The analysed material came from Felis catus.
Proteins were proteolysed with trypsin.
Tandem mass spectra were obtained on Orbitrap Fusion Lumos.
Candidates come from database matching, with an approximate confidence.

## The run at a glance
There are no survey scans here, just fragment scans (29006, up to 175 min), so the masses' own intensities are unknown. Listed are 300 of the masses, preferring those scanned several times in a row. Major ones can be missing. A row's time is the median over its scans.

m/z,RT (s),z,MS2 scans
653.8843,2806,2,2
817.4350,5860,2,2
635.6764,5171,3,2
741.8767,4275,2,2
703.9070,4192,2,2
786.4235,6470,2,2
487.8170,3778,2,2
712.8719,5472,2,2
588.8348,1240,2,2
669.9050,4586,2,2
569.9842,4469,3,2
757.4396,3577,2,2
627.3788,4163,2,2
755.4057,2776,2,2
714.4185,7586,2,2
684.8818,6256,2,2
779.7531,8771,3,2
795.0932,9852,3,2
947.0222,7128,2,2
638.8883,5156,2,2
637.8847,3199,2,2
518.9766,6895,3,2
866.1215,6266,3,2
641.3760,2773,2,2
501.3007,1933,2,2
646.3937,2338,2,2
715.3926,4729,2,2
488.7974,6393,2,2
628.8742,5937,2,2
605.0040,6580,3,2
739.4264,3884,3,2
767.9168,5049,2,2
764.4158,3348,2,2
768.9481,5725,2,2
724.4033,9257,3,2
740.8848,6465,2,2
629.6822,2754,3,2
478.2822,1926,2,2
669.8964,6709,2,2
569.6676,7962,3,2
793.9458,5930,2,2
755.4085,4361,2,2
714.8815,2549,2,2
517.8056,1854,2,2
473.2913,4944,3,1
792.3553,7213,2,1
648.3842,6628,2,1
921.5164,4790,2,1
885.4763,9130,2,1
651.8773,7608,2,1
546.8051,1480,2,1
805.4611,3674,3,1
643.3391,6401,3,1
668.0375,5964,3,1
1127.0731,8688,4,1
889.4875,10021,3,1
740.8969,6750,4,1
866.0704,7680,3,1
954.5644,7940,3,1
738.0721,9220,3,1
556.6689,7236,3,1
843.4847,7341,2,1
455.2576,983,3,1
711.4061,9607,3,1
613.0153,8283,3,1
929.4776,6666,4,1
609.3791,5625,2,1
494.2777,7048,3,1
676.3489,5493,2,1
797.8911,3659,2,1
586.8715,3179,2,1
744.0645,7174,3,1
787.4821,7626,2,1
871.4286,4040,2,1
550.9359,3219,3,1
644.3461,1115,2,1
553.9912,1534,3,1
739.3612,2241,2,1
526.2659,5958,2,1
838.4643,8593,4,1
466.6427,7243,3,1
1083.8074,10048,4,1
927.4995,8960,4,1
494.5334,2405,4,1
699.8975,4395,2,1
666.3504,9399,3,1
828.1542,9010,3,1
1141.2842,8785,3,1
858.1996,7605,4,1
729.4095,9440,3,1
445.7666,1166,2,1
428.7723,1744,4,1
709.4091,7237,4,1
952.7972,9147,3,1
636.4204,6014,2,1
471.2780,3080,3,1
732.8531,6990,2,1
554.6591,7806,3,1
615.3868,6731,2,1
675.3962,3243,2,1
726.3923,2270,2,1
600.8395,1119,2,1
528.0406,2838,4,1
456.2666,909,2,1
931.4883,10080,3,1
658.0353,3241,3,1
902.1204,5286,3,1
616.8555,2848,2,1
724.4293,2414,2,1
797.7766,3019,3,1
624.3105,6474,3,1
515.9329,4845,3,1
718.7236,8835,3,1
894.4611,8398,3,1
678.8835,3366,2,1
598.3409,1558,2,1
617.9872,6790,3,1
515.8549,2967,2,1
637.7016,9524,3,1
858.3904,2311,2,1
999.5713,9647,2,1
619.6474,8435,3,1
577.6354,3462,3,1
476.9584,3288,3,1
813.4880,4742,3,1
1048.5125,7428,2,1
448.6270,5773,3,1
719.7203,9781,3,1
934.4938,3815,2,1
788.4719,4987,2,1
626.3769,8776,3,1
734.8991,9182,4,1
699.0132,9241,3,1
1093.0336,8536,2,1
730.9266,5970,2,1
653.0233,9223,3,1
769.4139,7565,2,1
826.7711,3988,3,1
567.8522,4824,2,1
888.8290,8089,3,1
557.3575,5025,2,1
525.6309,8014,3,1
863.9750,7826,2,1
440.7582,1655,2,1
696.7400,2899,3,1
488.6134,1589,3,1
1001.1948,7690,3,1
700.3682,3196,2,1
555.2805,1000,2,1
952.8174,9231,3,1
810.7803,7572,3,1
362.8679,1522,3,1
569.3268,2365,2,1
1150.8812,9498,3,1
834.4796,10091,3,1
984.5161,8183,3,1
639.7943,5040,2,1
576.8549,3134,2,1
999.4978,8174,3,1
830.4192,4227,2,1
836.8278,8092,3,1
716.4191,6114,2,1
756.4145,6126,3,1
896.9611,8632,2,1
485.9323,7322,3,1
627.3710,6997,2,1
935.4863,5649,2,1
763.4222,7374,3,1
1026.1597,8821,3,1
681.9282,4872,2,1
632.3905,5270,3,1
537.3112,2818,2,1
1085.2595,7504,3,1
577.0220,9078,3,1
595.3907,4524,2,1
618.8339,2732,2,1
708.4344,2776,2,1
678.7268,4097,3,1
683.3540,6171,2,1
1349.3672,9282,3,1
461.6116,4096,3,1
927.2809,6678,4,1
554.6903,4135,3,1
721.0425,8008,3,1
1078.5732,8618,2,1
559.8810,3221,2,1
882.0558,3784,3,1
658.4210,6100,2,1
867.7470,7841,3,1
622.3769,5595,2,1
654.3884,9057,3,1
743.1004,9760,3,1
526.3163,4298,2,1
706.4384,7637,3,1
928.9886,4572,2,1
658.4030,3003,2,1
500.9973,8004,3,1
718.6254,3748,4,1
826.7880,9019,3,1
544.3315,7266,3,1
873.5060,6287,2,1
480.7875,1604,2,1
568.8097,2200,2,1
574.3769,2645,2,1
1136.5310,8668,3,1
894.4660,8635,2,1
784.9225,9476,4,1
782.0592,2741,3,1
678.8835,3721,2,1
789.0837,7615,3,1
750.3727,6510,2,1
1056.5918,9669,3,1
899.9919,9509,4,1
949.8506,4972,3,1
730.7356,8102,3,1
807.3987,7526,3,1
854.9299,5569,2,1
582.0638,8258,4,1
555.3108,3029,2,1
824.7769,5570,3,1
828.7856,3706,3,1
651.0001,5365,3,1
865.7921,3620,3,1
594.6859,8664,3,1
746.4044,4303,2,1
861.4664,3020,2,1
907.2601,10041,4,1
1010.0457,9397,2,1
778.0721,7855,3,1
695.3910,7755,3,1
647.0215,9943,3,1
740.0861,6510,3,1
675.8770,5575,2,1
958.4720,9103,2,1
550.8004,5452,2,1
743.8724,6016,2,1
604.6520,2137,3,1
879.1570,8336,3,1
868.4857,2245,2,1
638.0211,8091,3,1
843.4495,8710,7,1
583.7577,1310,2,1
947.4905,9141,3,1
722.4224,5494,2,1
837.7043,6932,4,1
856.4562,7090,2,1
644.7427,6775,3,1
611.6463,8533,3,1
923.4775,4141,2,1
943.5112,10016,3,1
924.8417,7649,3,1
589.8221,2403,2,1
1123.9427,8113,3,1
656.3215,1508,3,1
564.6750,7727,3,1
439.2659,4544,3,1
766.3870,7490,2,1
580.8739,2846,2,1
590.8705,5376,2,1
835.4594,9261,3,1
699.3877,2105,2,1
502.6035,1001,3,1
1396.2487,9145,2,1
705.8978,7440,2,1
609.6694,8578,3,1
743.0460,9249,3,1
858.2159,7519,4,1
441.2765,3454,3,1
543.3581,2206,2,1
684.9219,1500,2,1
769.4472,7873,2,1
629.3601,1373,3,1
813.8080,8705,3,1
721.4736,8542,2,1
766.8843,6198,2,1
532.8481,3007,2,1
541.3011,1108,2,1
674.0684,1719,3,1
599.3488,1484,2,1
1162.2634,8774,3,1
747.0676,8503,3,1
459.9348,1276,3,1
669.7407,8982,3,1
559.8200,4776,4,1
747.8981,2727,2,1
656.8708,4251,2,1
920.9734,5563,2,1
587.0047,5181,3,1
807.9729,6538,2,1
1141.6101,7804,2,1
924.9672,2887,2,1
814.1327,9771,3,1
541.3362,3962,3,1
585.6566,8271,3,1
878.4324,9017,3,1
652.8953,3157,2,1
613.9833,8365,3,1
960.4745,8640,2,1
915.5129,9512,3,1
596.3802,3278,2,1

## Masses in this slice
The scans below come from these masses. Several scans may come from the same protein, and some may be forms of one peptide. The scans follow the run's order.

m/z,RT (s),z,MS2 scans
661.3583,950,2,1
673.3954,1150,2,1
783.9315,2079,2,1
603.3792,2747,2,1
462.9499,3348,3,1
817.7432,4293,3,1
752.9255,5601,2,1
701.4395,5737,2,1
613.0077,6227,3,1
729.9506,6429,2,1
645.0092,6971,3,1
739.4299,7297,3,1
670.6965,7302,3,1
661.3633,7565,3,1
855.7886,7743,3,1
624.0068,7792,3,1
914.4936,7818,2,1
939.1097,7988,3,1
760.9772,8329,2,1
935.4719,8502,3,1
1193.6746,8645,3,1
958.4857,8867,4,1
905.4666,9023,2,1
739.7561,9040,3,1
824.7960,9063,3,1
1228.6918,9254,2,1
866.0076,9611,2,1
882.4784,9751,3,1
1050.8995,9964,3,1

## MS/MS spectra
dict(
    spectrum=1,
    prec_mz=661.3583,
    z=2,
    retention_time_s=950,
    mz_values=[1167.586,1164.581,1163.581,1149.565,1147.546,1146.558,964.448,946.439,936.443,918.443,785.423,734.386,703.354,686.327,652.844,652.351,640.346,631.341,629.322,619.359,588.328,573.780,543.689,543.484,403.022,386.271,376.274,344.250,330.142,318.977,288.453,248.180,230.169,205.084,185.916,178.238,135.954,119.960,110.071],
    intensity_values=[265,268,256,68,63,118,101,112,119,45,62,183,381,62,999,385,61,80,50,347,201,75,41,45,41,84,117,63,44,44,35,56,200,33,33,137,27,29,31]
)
Putative peptide: [TMT6plex]-RSDDNEK[TMT6plex] (highly likely)
Protein: Adenylate kinase 2, mitochondrial (AK2, A0ABI8AP21)
Annotated peaks: y1 = 376.27, y3 = 619.36, y4 = 734.39, y6 = 936.44, b1 = 386.27, b3 = 588.33, b4 = 703.35, b6 = 946.44, b4-17 = 686.33, a6 = 918.44, prec-18^2+ = 652.35, prec-17^2+ = 652.84, cleaved tag = 230.17

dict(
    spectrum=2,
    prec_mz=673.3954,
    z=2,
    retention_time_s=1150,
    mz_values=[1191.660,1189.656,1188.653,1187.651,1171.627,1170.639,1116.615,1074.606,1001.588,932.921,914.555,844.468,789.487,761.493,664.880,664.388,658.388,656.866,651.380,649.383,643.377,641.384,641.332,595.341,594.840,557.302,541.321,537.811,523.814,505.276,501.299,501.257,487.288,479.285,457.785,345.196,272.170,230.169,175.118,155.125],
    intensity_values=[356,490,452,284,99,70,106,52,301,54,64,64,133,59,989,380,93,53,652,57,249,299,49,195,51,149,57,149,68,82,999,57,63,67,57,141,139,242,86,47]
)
Putative peptide: [TMT6plex]-DSK[TMT6plex]PSTPR (almost certain)
Protein: Nucleophosmin (NPM1, A0ABI7YEU4)
Annotated peaks: y1 = 175.12, y2 = 272.17, y5 = 557.30, y6 = 914.56, y6^2+ = 457.79, y7 = 1001.59, y7^2+ = 501.30, b1 = 345.20, b3 = 789.49, b5^2+ = 487.29, b6 = 1074.61, b6^2+ = 537.81, a3 = 761.49, prec-18^2+ = 664.39, prec-17^2+ = 664.88, cleaved tag = 230.17

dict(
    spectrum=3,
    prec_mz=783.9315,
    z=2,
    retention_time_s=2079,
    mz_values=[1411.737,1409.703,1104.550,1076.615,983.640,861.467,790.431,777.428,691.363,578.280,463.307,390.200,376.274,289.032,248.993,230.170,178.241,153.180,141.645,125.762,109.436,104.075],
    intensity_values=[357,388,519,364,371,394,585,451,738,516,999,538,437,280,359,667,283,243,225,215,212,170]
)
Putative peptide: [TMT6plex]-C[Carbamidomethyl]TSIVAQDSK[TMT6plex] (almost certain)
Protein: N-acylethanolamine-hydrolyzing acid amidase (NAAA, A0ABI7X3P4)
Annotated peaks: y1 = 376.27, y2 = 463.31, y5 = 777.43, y8 = 1076.62, b1 = 390.20, b3 = 578.28, b4 = 691.36, b5 = 790.43, b6 = 861.47, b8 = 1104.55, cleaved tag = 230.17

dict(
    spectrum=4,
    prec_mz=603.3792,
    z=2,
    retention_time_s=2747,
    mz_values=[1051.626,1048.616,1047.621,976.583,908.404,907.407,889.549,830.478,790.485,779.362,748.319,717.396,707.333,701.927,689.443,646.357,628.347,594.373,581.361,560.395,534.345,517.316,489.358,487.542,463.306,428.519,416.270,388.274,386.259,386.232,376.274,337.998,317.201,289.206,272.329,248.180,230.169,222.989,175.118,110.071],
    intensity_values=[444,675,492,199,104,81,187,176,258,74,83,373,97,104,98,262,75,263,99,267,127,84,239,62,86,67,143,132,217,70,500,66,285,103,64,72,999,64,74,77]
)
Putative peptide: [TMT6plex]-SVTEALK[TMT6plex] (almost certain)
Protein: Ribosome-recycling factor, mitochondrial (MRRF, A0ABI7X879)
Annotated peaks: y1 = 376.27, y2 = 489.36, y3 = 560.40, y4 = 689.44, y5 = 790.49, y6 = 889.55, b1 = 317.20, b2 = 416.27, b3 = 517.32, b4 = 646.36, b5 = 717.40, b6 = 830.48, b4-18 = 628.35, a1 = 289.21, a2 = 388.27, prec-18^2+ = 594.37, cleaved tag = 230.17

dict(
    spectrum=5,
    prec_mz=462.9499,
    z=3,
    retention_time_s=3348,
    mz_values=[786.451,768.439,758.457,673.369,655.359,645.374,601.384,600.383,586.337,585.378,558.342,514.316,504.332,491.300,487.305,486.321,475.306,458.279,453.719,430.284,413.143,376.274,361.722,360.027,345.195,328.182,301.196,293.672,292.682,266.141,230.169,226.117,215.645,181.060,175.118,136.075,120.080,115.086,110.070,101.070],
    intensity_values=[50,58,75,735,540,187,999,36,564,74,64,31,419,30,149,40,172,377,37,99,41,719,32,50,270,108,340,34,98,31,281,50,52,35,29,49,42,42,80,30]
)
Putative peptide: [TMT6plex]-DIQSLPQK[TMT6plex] (almost certain)
Protein: EH domain containing 4 (EHD4, A0ABI7XMM9)
Annotated peaks: y1 = 376.27, y2 = 504.33, y3 = 601.38, y3^2+ = 301.20, b1 = 345.20, b2 = 458.28, b3 = 586.34, b4 = 673.37, b5 = 786.45, y2-18 = 486.32, y2-17 = 487.31, y3-17^2+ = 292.68, b4-18 = 655.36, b5-18 = 768.44, a2 = 430.28, a3 = 558.34, a4 = 645.37, a5 = 758.46, int PQ = 226.12, imm(Q) = 101.07, cleaved tag = 230.17

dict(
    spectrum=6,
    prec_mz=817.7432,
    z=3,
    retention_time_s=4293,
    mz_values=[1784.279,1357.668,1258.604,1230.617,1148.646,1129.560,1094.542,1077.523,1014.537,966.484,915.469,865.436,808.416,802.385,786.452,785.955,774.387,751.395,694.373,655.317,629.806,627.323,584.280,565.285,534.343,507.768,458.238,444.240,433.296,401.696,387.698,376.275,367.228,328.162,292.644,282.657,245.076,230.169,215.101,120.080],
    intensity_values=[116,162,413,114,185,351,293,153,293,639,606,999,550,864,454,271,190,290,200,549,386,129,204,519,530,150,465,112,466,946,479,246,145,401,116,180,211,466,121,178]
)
Putative peptide: [TMT6plex]-HGC[Carbamidomethyl]AFLVDEVQTGGGC[Carbamidomethyl]TGK[TMT6plex] (almost certain)
Protein: 4-aminobutyrate aminotransferase, mitochondrial (ABAT, A0ABI7WQ92)
Annotated peaks: y1 = 376.28, y2 = 433.30, y3 = 534.34, y4 = 694.37, y5 = 751.40, y6 = 808.42, y7 = 865.44, y8 = 966.48, y9 = 1094.54, b1 = 367.23, b3 = 584.28, b3^2+ = 292.64, b4 = 655.32, b4^2+ = 328.16, b5 = 802.39, b5^2+ = 401.70, b6 = 915.47, b6^2+ = 458.24, b7 = 1014.54, b7^2+ = 507.77, b8 = 1129.56, b8^2+ = 565.29, b9 = 1258.60, b9^2+ = 629.81, b10 = 1357.67, y9-17 = 1077.52, a4 = 627.32, a5 = 774.39, a9 = 1230.62, int VD = 215.10, int DE = 245.08, imm(F) = 120.08, cleaved tag = 230.17

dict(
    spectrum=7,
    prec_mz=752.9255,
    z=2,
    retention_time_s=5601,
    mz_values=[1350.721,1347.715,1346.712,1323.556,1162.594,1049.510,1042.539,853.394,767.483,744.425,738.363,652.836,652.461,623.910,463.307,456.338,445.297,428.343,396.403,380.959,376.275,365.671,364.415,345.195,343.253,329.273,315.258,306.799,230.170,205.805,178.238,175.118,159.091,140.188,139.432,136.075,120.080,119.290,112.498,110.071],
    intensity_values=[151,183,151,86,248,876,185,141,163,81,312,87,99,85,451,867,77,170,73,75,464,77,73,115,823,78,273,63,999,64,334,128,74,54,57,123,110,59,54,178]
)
Putative peptide: [TMT6plex]-LLPVDC[Carbamidomethyl]DSK[TMT6plex] (almost certain)
Protein: LEM domain-containing protein (LEMD2, A0ABI7YTS9)
Annotated peaks: y1 = 376.28, y2 = 463.31, y4 = 738.36, y5 = 853.39, y7 = 1049.51, y8 = 1162.59, b1 = 343.25, b2 = 456.34, b4 = 652.46, b5 = 767.48, b7 = 1042.54, y2-18 = 445.30, a1 = 315.26, a2 = 428.34, cleaved tag = 230.17

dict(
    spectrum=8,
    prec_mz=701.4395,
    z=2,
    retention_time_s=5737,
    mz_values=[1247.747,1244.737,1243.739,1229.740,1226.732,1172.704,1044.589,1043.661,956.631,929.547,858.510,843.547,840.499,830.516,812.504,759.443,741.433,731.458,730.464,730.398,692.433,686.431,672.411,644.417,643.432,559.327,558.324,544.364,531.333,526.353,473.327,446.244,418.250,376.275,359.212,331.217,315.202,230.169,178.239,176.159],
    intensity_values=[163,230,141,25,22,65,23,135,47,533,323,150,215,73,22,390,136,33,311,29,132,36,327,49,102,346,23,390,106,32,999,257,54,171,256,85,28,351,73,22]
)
Putative peptide: [TMT6plex]-ESLLSVAPK[TMT6plex] (almost certain)
Protein: 4-aminobutyrate aminotransferase, mitochondrial (ABAT, A0ABI7WQ92)
Annotated peaks: y1 = 376.28, y2 = 473.33, y3 = 544.36, y4 = 643.43, y5 = 730.46, y6 = 843.55, y7 = 956.63, y8 = 1043.66, b1 = 359.21, b2 = 446.24, b3 = 559.33, b4 = 672.41, b5 = 759.44, b6 = 858.51, b7 = 929.55, y3-18 = 526.35, b5-18 = 741.43, b6-18 = 840.50, a1 = 331.22, a2 = 418.25, a3 = 531.33, a4 = 644.42, a6 = 830.52, prec-18^2+ = 692.43, cleaved tag = 230.17

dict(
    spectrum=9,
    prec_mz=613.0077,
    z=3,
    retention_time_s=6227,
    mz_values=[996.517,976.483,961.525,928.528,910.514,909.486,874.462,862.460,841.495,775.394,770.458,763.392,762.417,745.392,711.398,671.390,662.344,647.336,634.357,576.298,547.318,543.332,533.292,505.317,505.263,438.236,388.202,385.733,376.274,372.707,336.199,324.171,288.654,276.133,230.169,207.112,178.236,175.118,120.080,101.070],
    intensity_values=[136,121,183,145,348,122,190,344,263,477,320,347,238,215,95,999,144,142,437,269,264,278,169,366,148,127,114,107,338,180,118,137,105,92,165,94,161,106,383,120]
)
Putative peptide: [TMT6plex]-IAEQVASFQEEK[TMT6plex] (almost certain)
Protein: Catenin alpha 1 (CTNNA1, A0ABI7ZCV9)
Annotated peaks: y1 = 376.27, y2 = 505.32, y3 = 634.36, y4 = 762.42, y5 = 909.49, y6 = 996.52, b3 = 543.33, b4 = 671.39, b5 = 770.46, b6 = 841.50, b7 = 928.53, y4-17 = 745.39, y4-18^2+ = 372.71, b7-18 = 910.51, int FQ = 276.13, imm(Q) = 101.07, imm(F) = 120.08, cleaved tag = 230.17
Likely also present: [TMT6plex]-AM[Oxidation]GAAQVVVTDLSATR [z=3] - y1 = 175.12, b3 = 505.26, y5 = 547.32, b4 = 576.30, b5 = 647.34, y6 = 662.34, y7 = 763.39, b6 = 775.39, y8 = 862.46, b7 = 874.46, y9 = 961.53

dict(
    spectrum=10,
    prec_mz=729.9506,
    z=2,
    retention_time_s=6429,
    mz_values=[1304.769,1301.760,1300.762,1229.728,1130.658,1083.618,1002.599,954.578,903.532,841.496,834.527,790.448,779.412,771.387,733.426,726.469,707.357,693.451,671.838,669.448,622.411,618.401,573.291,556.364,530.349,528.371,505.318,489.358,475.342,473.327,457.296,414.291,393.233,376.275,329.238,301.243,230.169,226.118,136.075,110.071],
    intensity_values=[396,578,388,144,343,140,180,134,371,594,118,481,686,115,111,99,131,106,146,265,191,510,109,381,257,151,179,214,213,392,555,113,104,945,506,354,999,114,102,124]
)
Putative peptide: [TMT6plex]-VQVLGDIEK[TMT6plex] (almost certain)
Protein: Methylmalonyl-CoA mutase, mitochondrial (MMUT, A0ABI7YG47)
Annotated peaks: y1 = 376.28, y2 = 505.32, y3 = 618.40, y4 = 733.43, y5 = 790.45, y6 = 903.53, y7 = 1002.60, y8 = 1130.66, b1 = 329.24, b2 = 457.30, b3 = 556.36, b4 = 669.45, b5 = 726.47, b6 = 841.50, b7 = 954.58, b8 = 1083.62, a1 = 301.24, a3 = 528.37, cleaved tag = 230.17

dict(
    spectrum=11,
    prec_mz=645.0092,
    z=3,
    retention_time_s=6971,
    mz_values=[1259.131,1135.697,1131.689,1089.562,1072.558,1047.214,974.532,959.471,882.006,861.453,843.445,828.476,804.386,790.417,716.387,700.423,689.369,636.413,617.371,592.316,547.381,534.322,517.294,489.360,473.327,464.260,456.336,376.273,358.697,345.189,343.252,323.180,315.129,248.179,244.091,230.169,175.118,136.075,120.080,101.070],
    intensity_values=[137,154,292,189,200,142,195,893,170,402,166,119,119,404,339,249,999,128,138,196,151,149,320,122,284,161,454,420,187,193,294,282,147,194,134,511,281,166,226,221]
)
Putative peptide: [TMT6plex]-TWQAQDLATPQAFAR (almost certain)
Protein: NAD-dependent protein deacylase sirtuin-5, mitochondrial (SIRT5, A0ABI7Y312)
Annotated peaks: y1 = 175.12, y4 = 464.26, y5 = 592.32, y6 = 689.37, y6^2+ = 345.19, y7 = 790.42, y8 = 861.45, y9 = 974.53, y10 = 1089.56, b2 = 517.29, b4 = 716.39, b6 = 959.47, b7 = 1072.56, y8-18 = 843.45, int QD = 244.09, int AQD = 315.13, imm(Q) = 101.07, imm(F) = 120.08, cleaved tag = 230.17

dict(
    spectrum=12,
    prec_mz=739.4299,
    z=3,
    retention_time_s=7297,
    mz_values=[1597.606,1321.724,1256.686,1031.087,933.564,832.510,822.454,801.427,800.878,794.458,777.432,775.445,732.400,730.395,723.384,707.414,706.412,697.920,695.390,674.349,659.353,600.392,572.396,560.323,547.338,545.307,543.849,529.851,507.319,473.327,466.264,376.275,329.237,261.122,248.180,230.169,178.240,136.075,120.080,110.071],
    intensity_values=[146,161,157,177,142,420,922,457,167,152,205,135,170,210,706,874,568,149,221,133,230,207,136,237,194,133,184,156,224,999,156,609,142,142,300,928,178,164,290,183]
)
Putative peptide: none found

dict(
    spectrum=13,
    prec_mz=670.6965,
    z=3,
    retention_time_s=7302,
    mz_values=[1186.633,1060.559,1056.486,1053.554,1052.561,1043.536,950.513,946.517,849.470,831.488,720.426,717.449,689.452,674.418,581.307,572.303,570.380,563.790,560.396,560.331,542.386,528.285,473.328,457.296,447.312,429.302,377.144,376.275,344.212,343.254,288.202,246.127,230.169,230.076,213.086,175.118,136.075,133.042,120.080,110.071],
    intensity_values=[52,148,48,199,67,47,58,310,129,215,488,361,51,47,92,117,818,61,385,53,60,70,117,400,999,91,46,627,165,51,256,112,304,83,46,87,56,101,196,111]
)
Putative peptide: [TMT6plex]-NLLFNDNTEC[Carbamidomethyl]LAK[TMT6plex] (almost certain)
Protein: Lactotransferrin (LTF, A0ABI7ZH21)
Annotated peaks: y1 = 376.28, y2 = 447.31, y3 = 560.40, y4 = 720.43, y5 = 849.47, y6 = 950.51, b1 = 344.21, b2 = 457.30, b3 = 570.38, b4 = 717.45, b5 = 831.49, b6 = 946.52, b7 = 1060.56, b7-17 = 1043.54, a2 = 429.30, a3 = 542.39, a4 = 689.45, int ND = 230.08, int FND = 377.14, imm(F) = 120.08, imm(C(cam)) = 133.04, cleaved tag = 230.17

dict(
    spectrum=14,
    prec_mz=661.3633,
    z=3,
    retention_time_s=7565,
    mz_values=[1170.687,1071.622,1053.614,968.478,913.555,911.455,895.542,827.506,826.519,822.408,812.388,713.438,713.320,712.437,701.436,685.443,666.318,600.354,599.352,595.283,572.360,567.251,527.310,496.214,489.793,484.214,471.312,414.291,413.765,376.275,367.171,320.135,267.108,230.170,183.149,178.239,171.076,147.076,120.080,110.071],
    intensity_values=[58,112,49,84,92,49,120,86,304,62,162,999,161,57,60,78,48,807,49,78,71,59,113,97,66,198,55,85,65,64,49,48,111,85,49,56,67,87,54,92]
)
Putative peptide: [TMT6plex]-AIGELLSTGVVTQHEAQ (almost certain)
Protein: Succinyl-CoA:glutarate-CoA transferase (SUGCT, A0ABI7XEL0)
Annotated peaks: y1 = 147.08, y4 = 484.21, y6 = 713.32, y7 = 812.39, y8 = 911.46, y9 = 968.48, b2 = 414.29, b3 = 471.31, b4 = 600.35, b5 = 713.44, b6 = 826.52, b7 = 913.56, b9 = 1071.62, b10 = 1170.69, b7-18 = 895.54, b9-18 = 1053.61, a4 = 572.36, a5 = 685.44, int HE = 267.11, int TQH = 367.17, int TQHE = 496.21, imm(H) = 110.07, cleaved tag = 230.17

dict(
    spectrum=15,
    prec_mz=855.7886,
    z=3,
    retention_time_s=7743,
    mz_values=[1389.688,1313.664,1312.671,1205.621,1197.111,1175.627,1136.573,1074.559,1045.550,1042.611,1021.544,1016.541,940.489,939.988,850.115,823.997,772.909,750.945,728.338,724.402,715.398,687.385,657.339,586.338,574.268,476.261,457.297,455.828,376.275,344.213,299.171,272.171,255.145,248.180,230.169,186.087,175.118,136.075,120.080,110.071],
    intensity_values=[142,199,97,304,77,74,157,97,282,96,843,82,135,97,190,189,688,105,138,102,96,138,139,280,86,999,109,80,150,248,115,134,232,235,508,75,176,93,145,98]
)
Putative peptide: [TMT6plex]-NLETPQC[Carbamidomethyl]K[TMT6plex]N[Deamidated]GFLLDGFPR (almost certain)
Protein: Adenylate kinase 2, mitochondrial (AK2, A0ABI8AP21)
Annotated peaks: y1 = 175.12, y2 = 272.17, y4 = 476.26, y9 = 1021.54, y10 = 1136.57, y14^2+ = 939.99, b1 = 344.21, b2 = 457.30, b3 = 586.34, b4 = 687.39, b8^2+ = 715.40, b9^2+ = 772.91, b14^2+ = 1045.55, y2-17 = 255.15, prec-17^3+ = 850.12, imm(F) = 120.08, cleaved tag = 230.17, y14^2+ isotope = 940.49

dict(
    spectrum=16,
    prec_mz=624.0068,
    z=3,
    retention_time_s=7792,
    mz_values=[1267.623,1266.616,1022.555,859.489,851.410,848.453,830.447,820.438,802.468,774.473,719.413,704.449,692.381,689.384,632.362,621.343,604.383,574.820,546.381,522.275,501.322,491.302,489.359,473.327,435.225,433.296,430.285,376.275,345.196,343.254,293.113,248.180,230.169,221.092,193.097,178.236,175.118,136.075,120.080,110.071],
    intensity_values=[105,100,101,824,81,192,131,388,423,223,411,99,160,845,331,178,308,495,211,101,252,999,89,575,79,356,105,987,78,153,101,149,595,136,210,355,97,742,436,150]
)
Putative peptide: [TMT6plex]-LSAMGLGYEDIDK[TMT6plex] (almost certain)
Protein: Succinyl-CoA:glutarate-CoA transferase (SUGCT, A0ABI7XEL0)
Annotated peaks: y1 = 376.28, y2 = 491.30, y3 = 604.38, y4 = 719.41, y5 = 848.45, b1 = 343.25, b2 = 430.29, b3 = 501.32, b4 = 632.36, b5 = 689.38, b6 = 802.47, b7 = 859.49, b8 = 1022.56, b10 = 1266.62, y5-18 = 830.45, a3 = 473.33, a6 = 774.47, int GY-28 = 193.10, int GY = 221.09, int YE = 293.11, imm(Y) = 136.08, cleaved tag = 230.17, b10 isotope = 1267.62

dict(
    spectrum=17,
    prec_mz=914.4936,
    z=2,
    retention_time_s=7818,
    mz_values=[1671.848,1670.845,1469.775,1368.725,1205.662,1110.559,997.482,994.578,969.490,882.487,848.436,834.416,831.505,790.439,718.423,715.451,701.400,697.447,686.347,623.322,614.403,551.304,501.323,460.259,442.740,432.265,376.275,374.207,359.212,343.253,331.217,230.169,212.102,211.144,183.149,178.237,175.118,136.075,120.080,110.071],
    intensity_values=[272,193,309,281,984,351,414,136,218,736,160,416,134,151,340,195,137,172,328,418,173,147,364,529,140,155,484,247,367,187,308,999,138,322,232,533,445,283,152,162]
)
Putative peptide: [TMT6plex]-ETYPNYLPLYVAR (almost certain)
Protein: Tripeptidyl-peptidase 2 (TPP2, A0ABI7WPX7)
Annotated peaks: y1 = 175.12, y6 = 718.42, y7 = 831.51, y10 = 1205.66, y11 = 1368.73, y12 = 1469.78, b1 = 359.21, b2 = 460.26, b3 = 623.32, b5 = 834.42, b6 = 997.48, b7 = 1110.56, y6-17 = 701.40, a1 = 331.22, a2 = 432.27, a6 = 969.49, int LP-28 = 183.15, int LP = 211.14, int PN = 212.10, int YLP = 374.21, imm(Y) = 136.08, cleaved tag = 230.17

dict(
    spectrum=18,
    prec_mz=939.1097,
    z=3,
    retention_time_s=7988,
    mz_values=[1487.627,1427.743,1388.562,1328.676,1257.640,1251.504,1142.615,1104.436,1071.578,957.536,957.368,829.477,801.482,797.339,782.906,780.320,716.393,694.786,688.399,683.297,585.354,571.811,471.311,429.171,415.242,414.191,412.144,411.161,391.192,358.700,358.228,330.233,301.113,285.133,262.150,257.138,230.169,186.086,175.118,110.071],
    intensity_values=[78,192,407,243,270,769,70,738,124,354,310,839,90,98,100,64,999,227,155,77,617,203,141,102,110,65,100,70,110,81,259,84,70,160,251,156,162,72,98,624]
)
Putative peptide: [TMT6plex]-QLNMIQNADAVHFFC[Carbamidomethyl]NYEESR (almost certain)
Protein: 4-aminobutyrate aminotransferase, mitochondrial (ABAT, A0ABI7WQ92)
Annotated peaks: y1 = 175.12, y2 = 262.15, y3 = 391.19, y5 = 683.30, y6 = 797.34, y7 = 957.37, y8 = 1104.44, y9 = 1251.50, y10 = 1388.56, y10^2+ = 694.79, y11 = 1487.63, b1 = 358.23, b2 = 471.31, b3 = 585.35, b4 = 716.39, b5 = 829.48, b6 = 957.54, b7 = 1071.58, b8 = 1142.62, b9 = 1257.64, b10 = 1328.68, b11 = 1427.74, b12^2+ = 782.91, a1 = 330.23, a4 = 688.40, a5 = 801.48, int NA = 186.09, int HF-28 = 257.14, int HF = 285.13, int NAD = 301.11, int QNAD = 429.17, imm(H) = 110.07, cleaved tag = 230.17

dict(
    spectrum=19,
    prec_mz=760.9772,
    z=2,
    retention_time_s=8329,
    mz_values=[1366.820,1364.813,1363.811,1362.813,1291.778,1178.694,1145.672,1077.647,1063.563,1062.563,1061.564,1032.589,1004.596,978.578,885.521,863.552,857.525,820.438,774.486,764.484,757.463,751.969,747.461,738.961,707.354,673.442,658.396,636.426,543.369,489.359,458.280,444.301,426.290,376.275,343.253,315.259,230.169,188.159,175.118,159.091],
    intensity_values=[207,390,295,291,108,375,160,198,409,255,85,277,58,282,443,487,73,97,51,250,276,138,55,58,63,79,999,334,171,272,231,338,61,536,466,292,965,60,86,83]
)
Putative peptide: [TMT6plex]-LTVDVQFLK[TMT6plex] (almost certain)
Protein: N-acylethanolamine-hydrolyzing acid amidase (NAAA, A0ABI7X3P4)
Annotated peaks: y1 = 376.28, y2 = 489.36, y3 = 636.43, y4 = 764.48, y5 = 863.55, y6 = 978.58, y7 = 1077.65, y8 = 1178.69, b1 = 343.25, b2 = 444.30, b3 = 543.37, b4 = 658.40, b5 = 757.46, b6 = 885.52, b7 = 1032.59, b8 = 1145.67, y4-17 = 747.46, b2-18 = 426.29, a1 = 315.26, a6 = 857.53, a7 = 1004.60, prec-18^2+ = 751.97, cleaved tag = 230.17

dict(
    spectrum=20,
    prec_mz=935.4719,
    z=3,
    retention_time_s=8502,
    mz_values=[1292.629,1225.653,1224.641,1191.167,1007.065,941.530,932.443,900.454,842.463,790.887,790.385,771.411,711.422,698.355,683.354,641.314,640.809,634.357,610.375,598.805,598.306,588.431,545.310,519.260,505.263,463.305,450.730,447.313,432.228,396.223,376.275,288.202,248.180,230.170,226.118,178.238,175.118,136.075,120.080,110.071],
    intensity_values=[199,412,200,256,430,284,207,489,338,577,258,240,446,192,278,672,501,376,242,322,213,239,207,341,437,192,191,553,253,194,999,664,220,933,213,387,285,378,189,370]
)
Putative peptide: [TMT6plex]-FWAHEHWGLADPADVMTFSK[TMT6plex] at M+1 (almost certain)
Protein: 4-aminobutyrate aminotransferase, mitochondrial (ABAT, A0ABI7WQ92)
Annotated peaks: y1 = 376.28, y2 = 463.31, y3 = 610.38, y4 = 711.42, y5 = 842.46, y6 = 941.53, y9 = 1224.64, b3 = 634.36, b4 = 771.41, b5 = 900.45, b5^2+ = 450.73, b6^2+ = 519.26, b8^2+ = 640.81, b11^2+ = 790.39, b2-18 = 545.31, imm(H) = 110.07, imm(F) = 120.08, cleaved tag = 230.17, b8^2+ isotope = 641.31, b11^2+ isotope = 790.89, y9 isotope = 1225.65

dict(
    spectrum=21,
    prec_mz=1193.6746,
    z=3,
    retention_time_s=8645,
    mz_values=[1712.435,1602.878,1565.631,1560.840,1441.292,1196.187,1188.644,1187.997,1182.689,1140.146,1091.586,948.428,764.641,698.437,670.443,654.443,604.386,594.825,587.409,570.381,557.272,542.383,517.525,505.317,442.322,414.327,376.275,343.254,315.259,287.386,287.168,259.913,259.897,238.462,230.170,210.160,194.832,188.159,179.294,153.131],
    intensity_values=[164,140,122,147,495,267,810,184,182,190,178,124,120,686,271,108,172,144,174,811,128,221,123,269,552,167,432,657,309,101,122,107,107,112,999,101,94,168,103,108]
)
Putative peptide: [TMT6plex]-LVQQPQNASTFINRPALGILPPENFVEK[TMT6plex] (highly likely)
Protein: 4-aminobutyrate aminotransferase, mitochondrial (ABAT, A0ABI7WQ92)
Annotated peaks: y1 = 376.28, y2 = 505.32, y3 = 604.39, y7 = 1091.59, y8 = 1188.64, y8^2+ = 594.83, y24^2+ = 1441.29, b1 = 343.25, b2 = 442.32, b3 = 570.38, b4 = 698.44, b20^2+ = 1196.19, y26-17^2+ = 1560.84, a1 = 315.26, a2 = 414.33, a3 = 542.38, a4 = 670.44, prec-17^3+ = 1188.00, cleaved tag = 230.17

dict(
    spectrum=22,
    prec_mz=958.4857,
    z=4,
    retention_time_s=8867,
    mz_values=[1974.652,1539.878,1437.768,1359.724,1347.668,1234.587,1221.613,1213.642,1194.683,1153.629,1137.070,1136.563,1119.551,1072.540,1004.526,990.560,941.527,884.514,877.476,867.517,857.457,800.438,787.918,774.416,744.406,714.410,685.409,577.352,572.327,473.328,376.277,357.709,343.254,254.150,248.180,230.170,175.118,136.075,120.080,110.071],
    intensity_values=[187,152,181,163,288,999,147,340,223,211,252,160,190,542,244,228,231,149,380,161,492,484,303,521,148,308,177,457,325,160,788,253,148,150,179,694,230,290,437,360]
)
Putative peptide: [TMT6plex]-DLNLDGFDDIVIGAPLEDDHGGAVYIYHGSGK[TMT6plex] (almost certain)
Protein: VWFA domain-containing protein (ITGA1, A0ABI7XSL0)
Annotated peaks: y1 = 376.28, y4 = 577.35, y5 = 714.41, y5^2+ = 357.71, y6 = 877.48, y7 = 990.56, y8 = 1153.63, y12 = 1437.77, y13^2+ = 787.92, y18^2+ = 1072.54, y20^2+ = 1136.56, b3 = 572.33, b4 = 685.41, b5 = 800.44, b6 = 857.46, b7 = 1004.53, b8 = 1119.55, b9 = 1234.59, b10 = 1347.67, imm(H) = 110.07, imm(F) = 120.08, imm(Y) = 136.08, cleaved tag = 230.17, y20^2+ isotope = 1137.07

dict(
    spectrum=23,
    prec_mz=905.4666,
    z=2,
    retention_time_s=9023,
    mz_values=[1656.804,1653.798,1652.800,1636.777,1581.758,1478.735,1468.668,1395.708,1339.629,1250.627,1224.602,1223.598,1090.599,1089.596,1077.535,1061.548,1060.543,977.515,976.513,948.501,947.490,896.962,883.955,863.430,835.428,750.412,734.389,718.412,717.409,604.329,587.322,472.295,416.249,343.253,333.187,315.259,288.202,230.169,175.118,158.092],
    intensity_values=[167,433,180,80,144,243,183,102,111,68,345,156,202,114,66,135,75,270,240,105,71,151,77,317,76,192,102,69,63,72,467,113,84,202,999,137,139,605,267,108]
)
Putative peptide: [TMT6plex]-LEDFELLC[Carbamidomethyl]LDGTR (almost certain)
Protein: Lactotransferrin (LTF, A0ABI7ZH21)
Annotated peaks: y1 = 175.12, y3 = 333.19, y8 = 947.49, y10 = 1223.60, b1 = 343.25, b2 = 472.30, b3 = 587.32, b4 = 734.39, b5 = 863.43, b6 = 976.51, b7 = 1089.60, y1-17 = 158.09, a1 = 315.26, cleaved tag = 230.17, b6 isotope = 977.52

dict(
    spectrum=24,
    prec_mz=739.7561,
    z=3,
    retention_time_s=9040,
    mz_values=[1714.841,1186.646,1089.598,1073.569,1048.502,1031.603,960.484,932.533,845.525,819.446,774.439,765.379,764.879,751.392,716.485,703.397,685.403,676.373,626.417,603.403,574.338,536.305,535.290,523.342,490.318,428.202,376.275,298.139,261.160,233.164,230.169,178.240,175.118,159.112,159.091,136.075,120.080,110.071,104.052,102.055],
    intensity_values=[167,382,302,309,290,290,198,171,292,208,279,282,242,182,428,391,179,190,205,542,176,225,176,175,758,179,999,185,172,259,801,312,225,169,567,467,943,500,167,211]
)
Putative peptide: SVDGK[TMT6plex]EDLIWELLNK[TMT6plex] (almost certain)
Protein: Lactotransferrin (LTF, A0ABI7ZH21)
Annotated peaks: y1 = 376.28, y2 = 490.32, y3 = 603.40, y4 = 716.49, y5 = 845.53, y6 = 1031.60, b7 = 960.48, b8 = 1073.57, b9 = 1186.65, b11^2+ = 751.39, a2 = 159.11, imm(E) = 102.06, imm(W) = 159.09, cleaved tag = 230.17

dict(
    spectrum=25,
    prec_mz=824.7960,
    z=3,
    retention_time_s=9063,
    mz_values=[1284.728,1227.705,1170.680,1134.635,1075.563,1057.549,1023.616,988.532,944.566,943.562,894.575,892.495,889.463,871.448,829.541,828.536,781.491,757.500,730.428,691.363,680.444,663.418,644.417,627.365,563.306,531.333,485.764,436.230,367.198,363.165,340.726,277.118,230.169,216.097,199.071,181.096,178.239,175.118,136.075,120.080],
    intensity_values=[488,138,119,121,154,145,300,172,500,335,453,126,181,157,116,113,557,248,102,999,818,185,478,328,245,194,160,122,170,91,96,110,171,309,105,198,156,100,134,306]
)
Putative peptide: [TMT6plex]-M[Oxidation]SVQPTVSLGGFEITPPVVLR (almost certain)
Protein: Nucleophosmin (NPM1, A0ABI7YEU4)
Annotated peaks: y1 = 175.12, y6 = 680.44, y6^2+ = 340.73, y7 = 781.49, y8 = 894.58, y9 = 1023.62, y10 = 1170.68, y11 = 1227.71, y12 = 1284.73, b3 = 563.31, b4 = 691.36, b6 = 889.46, b7 = 988.53, b8 = 1075.56, y6-17 = 663.42, b4-64 = 627.37, b6-18 = 871.45, b8-18 = 1057.55, int FE = 277.12, imm(F) = 120.08, cleaved tag = 230.17

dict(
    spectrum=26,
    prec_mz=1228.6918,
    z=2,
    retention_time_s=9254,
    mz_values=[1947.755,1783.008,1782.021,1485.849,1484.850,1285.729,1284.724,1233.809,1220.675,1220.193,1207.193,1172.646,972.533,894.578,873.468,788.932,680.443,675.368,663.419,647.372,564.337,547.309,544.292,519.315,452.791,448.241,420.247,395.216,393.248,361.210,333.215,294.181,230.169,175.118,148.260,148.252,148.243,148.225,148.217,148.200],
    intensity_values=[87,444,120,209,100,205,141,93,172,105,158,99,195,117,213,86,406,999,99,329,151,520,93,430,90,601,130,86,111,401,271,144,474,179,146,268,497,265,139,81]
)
Against scan 25, the neutral mass is about 16.00 Da lighter. The peaks in common include that scan's y1, y6, y8 and y12. Moved by the same mass: scan 25's b3 to 547.31, b4 to 675.37, b6 to 873.47, b7 to 972.53.
Putative peptide: [TMT6plex]-MSVQPTVSLGGFEITPPVVLR (almost certain)
Protein: Nucleophosmin (NPM1, A0ABI7YEU4)
Annotated peaks: y1 = 175.12, y6 = 680.44, y8 = 894.58, y12 = 1284.72, y14 = 1484.85, y17 = 1782.02, b1 = 361.21, b2 = 448.24, b3 = 547.31, b4 = 675.37, b6 = 873.47, b7 = 972.53, b9 = 1172.65, y6-17 = 663.42, a1 = 333.22, a2 = 420.25, a3 = 519.32, a4 = 647.37, int PPV = 294.18, int PPVV = 393.25, cleaved tag = 230.17, y12 isotope = 1285.73

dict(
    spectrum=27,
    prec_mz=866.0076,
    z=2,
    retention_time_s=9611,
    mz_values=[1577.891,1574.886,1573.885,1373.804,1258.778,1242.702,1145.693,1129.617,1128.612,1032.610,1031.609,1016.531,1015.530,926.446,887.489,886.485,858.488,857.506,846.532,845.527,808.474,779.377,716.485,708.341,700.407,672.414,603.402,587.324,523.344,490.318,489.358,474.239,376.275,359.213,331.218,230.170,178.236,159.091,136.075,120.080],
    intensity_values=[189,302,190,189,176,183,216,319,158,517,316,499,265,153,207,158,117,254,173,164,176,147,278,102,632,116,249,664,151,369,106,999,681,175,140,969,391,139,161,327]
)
Relative to scan 24, the neutral mass is about 486.25 Da lighter. Recurring here: scan 24's y1, y2, y3, y4, y5 and y6. Moved by the same mass: that scan's b7 to 474.24 (b2 here), b8 to 587.32 (b3 here), b9 to 700.41 (b4 here).
Putative peptide: [TMT6plex]-EDLIWELLNK[TMT6plex] (almost certain)
Protein: Lactotransferrin (LTF, A0ABI7ZH21)
Annotated peaks: y1 = 376.28, y2 = 490.32, y3 = 603.40, y4 = 716.49, y5 = 845.53, y6 = 1031.61, b1 = 359.21, b2 = 474.24, b3 = 587.32, b4 = 700.41, b5 = 886.49, b6 = 1015.53, b7 = 1128.61, a1 = 331.22, a4 = 672.41, a5 = 858.49, imm(W) = 159.09, cleaved tag = 230.17, y5 isotope = 846.53

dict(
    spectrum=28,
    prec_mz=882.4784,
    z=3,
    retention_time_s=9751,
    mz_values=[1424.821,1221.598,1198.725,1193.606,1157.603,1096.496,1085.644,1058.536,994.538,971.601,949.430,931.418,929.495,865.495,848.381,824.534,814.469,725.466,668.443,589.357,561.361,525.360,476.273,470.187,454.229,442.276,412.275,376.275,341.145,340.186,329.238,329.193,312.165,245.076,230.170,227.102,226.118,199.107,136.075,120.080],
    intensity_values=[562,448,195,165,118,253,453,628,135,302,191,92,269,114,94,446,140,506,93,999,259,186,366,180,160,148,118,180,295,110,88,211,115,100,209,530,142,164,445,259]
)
Putative peptide: [TMT6plex]-VM[Oxidation]IPQDEYPEINFVGLLIGPR (almost certain)
Protein: Splicing factor 1 (SF1, A0ABI8AQL0)
Annotated peaks: y3 = 329.19, y4 = 442.28, y6 = 668.44, y7 = 725.47, y8 = 824.53, y9 = 971.60, y10 = 1085.64, y11 = 1198.73, y13 = 1424.82, b1 = 329.24, b2 = 476.27, b3 = 589.36, b5 = 814.47, b6 = 929.50, b7 = 1058.54, b8 = 1221.60, y3-17 = 312.17, b2-64 = 412.28, b3-64 = 525.36, b6-64 = 865.50, b7-64 = 994.54, b8-64 = 1157.60, a3 = 561.36, a8 = 1193.61, int PE-28 = 199.11, int PQ = 226.12, int PE = 227.10, int DE = 245.08, int PEI = 340.19, int PQD = 341.15, int IPQD = 454.23, int PQDE = 470.19, imm(F) = 120.08, imm(Y) = 136.08, cleaved tag = 230.17

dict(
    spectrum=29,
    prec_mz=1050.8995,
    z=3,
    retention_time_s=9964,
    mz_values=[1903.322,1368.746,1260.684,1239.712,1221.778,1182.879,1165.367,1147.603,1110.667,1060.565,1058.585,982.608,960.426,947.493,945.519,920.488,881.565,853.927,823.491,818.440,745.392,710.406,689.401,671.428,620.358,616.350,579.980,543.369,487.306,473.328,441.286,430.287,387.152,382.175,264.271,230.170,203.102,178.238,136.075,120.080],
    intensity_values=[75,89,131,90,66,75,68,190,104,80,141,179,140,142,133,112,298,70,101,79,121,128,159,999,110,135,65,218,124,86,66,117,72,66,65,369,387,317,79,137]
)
Putative peptide: [TMT6plex]-LSIQPLTQEEFDFILSLEEK[TMT6plex]EPS (almost certain)
Protein: Thymocyte nuclear protein 1 (THYN1, A0ABI7XBA0)
Annotated peaks: y2 = 203.10, y4 = 689.40, y5 = 818.44, y6 = 947.49, y7 = 1060.57, y8 = 1147.60, y9 = 1260.68, b2 = 430.29, b3 = 543.37, b4 = 671.43, b6 = 881.57, b7 = 982.61, b8 = 1110.67, b9 = 1239.71, b10 = 1368.75, int QEE = 387.15, int EK[TMT6plex] = 487.31, int EEK[TMT6plex] = 616.35, int EEK[TMT6plex]E = 745.39, imm(F) = 120.08, cleaved tag = 230.17

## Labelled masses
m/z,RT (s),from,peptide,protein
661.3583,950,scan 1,[TMT6plex]-RSDDNEK[TMT6plex],AK2
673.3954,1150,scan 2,[TMT6plex]-DSK[TMT6plex]PSTPR,NPM1
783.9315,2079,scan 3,[TMT6plex]-C[Carbamidomethyl]TSIVAQDSK[TMT6plex],NAAA
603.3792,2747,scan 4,[TMT6plex]-SVTEALK[TMT6plex],MRRF
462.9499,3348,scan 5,[TMT6plex]-DIQSLPQK[TMT6plex],EHD4
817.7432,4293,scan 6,[TMT6plex]-HGC[Carbamidomethyl]AFLVDEVQTGGGC[Carbamidomethyl]TGK[TMT6plex],ABAT
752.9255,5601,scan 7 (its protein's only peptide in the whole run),[TMT6plex]-LLPVDC[Carbamidomethyl]DSK[TMT6plex],LEMD2 (rests on one peptide)
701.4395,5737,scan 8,[TMT6plex]-ESLLSVAPK[TMT6plex],ABAT
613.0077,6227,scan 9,[TMT6plex]-IAEQVASFQEEK[TMT6plex],CTNNA1
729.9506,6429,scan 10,[TMT6plex]-VQVLGDIEK[TMT6plex],MMUT
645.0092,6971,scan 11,[TMT6plex]-TWQAQDLATPQAFAR,SIRT5
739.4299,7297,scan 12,unassigned,-
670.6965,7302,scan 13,[TMT6plex]-NLLFNDNTEC[Carbamidomethyl]LAK[TMT6plex],LTF
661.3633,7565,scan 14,[TMT6plex]-AIGELLSTGVVTQHEAQ,SUGCT
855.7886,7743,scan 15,[TMT6plex]-NLETPQC[Carbamidomethyl]K[TMT6plex]N[Deamidated]GFLLDGFPR,AK2
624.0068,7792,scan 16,[TMT6plex]-LSAMGLGYEDIDK[TMT6plex],SUGCT
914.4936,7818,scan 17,[TMT6plex]-ETYPNYLPLYVAR,TPP2
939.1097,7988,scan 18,[TMT6plex]-QLNMIQNADAVHFFC[Carbamidomethyl]NYEESR,ABAT
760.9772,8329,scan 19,[TMT6plex]-LTVDVQFLK[TMT6plex],NAAA
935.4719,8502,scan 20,[TMT6plex]-FWAHEHWGLADPADVMTFSK[TMT6plex] at M+1,ABAT
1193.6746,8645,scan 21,[TMT6plex]-LVQQPQNASTFINRPALGILPPENFVEK[TMT6plex],ABAT
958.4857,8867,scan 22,[TMT6plex]-DLNLDGFDDIVIGAPLEDDHGGAVYIYHGSGK[TMT6plex],ITGA1
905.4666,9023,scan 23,[TMT6plex]-LEDFELLC[Carbamidomethyl]LDGTR,LTF
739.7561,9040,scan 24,SVDGK[TMT6plex]EDLIWELLNK[TMT6plex],LTF
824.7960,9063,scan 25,[TMT6plex]-M[Oxidation]SVQPTVSLGGFEITPPVVLR,NPM1
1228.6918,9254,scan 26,[TMT6plex]-MSVQPTVSLGGFEITPPVVLR,NPM1
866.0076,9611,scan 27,[TMT6plex]-EDLIWELLNK[TMT6plex],LTF
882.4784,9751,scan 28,[TMT6plex]-VM[Oxidation]IPQDEYPEINFVGLLIGPR,SF1
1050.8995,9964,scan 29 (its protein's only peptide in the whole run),[TMT6plex]-LSIQPLTQEEFDFILSLEEK[TMT6plex]EPS,THYN1 (rests on one peptide)

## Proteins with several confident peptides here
- Scans 1 and 15: 2 peptides of Adenylate kinase 2, mitochondrial (AK2, A0ABI8AP21). These scans cover residues 88-105 and 177-183 of its 302 residues.
- Scans 2, 25 and 26: 2 peptides of Nucleophosmin (NPM1, A0ABI7YEU4). These scans cover residues 81-101 and 214-221 of its 294 residues.
- Scans 3 and 19: 2 peptides of N-acylethanolamine-hydrolyzing acid amidase (NAAA, A0ABI7X3P4). These scans cover residues 125-134 and 154-162 of its 357 residues.
- Scans 6, 8, 18, 20 and 21: 5 peptides of 4-aminobutyrate aminotransferase, mitochondrial (ABAT, A0ABI7WQ92). These scans cover residues 61-81, 115-142, 145-153 and 319-357 of its 500 residues.
- Scans 13, 23, 24 and 27: 4 peptides of Lactotransferrin (LTF, A0ABI7ZH21). These scans cover residues 278-292, 585-597 and 657-669 of its 708 residues.
- Scans 14 and 16: 2 peptides of Succinyl-CoA:glutarate-CoA transferase (SUGCT, A0ABI7XEL0). These scans cover residues 138-150 and 422-438 of its 438 residues.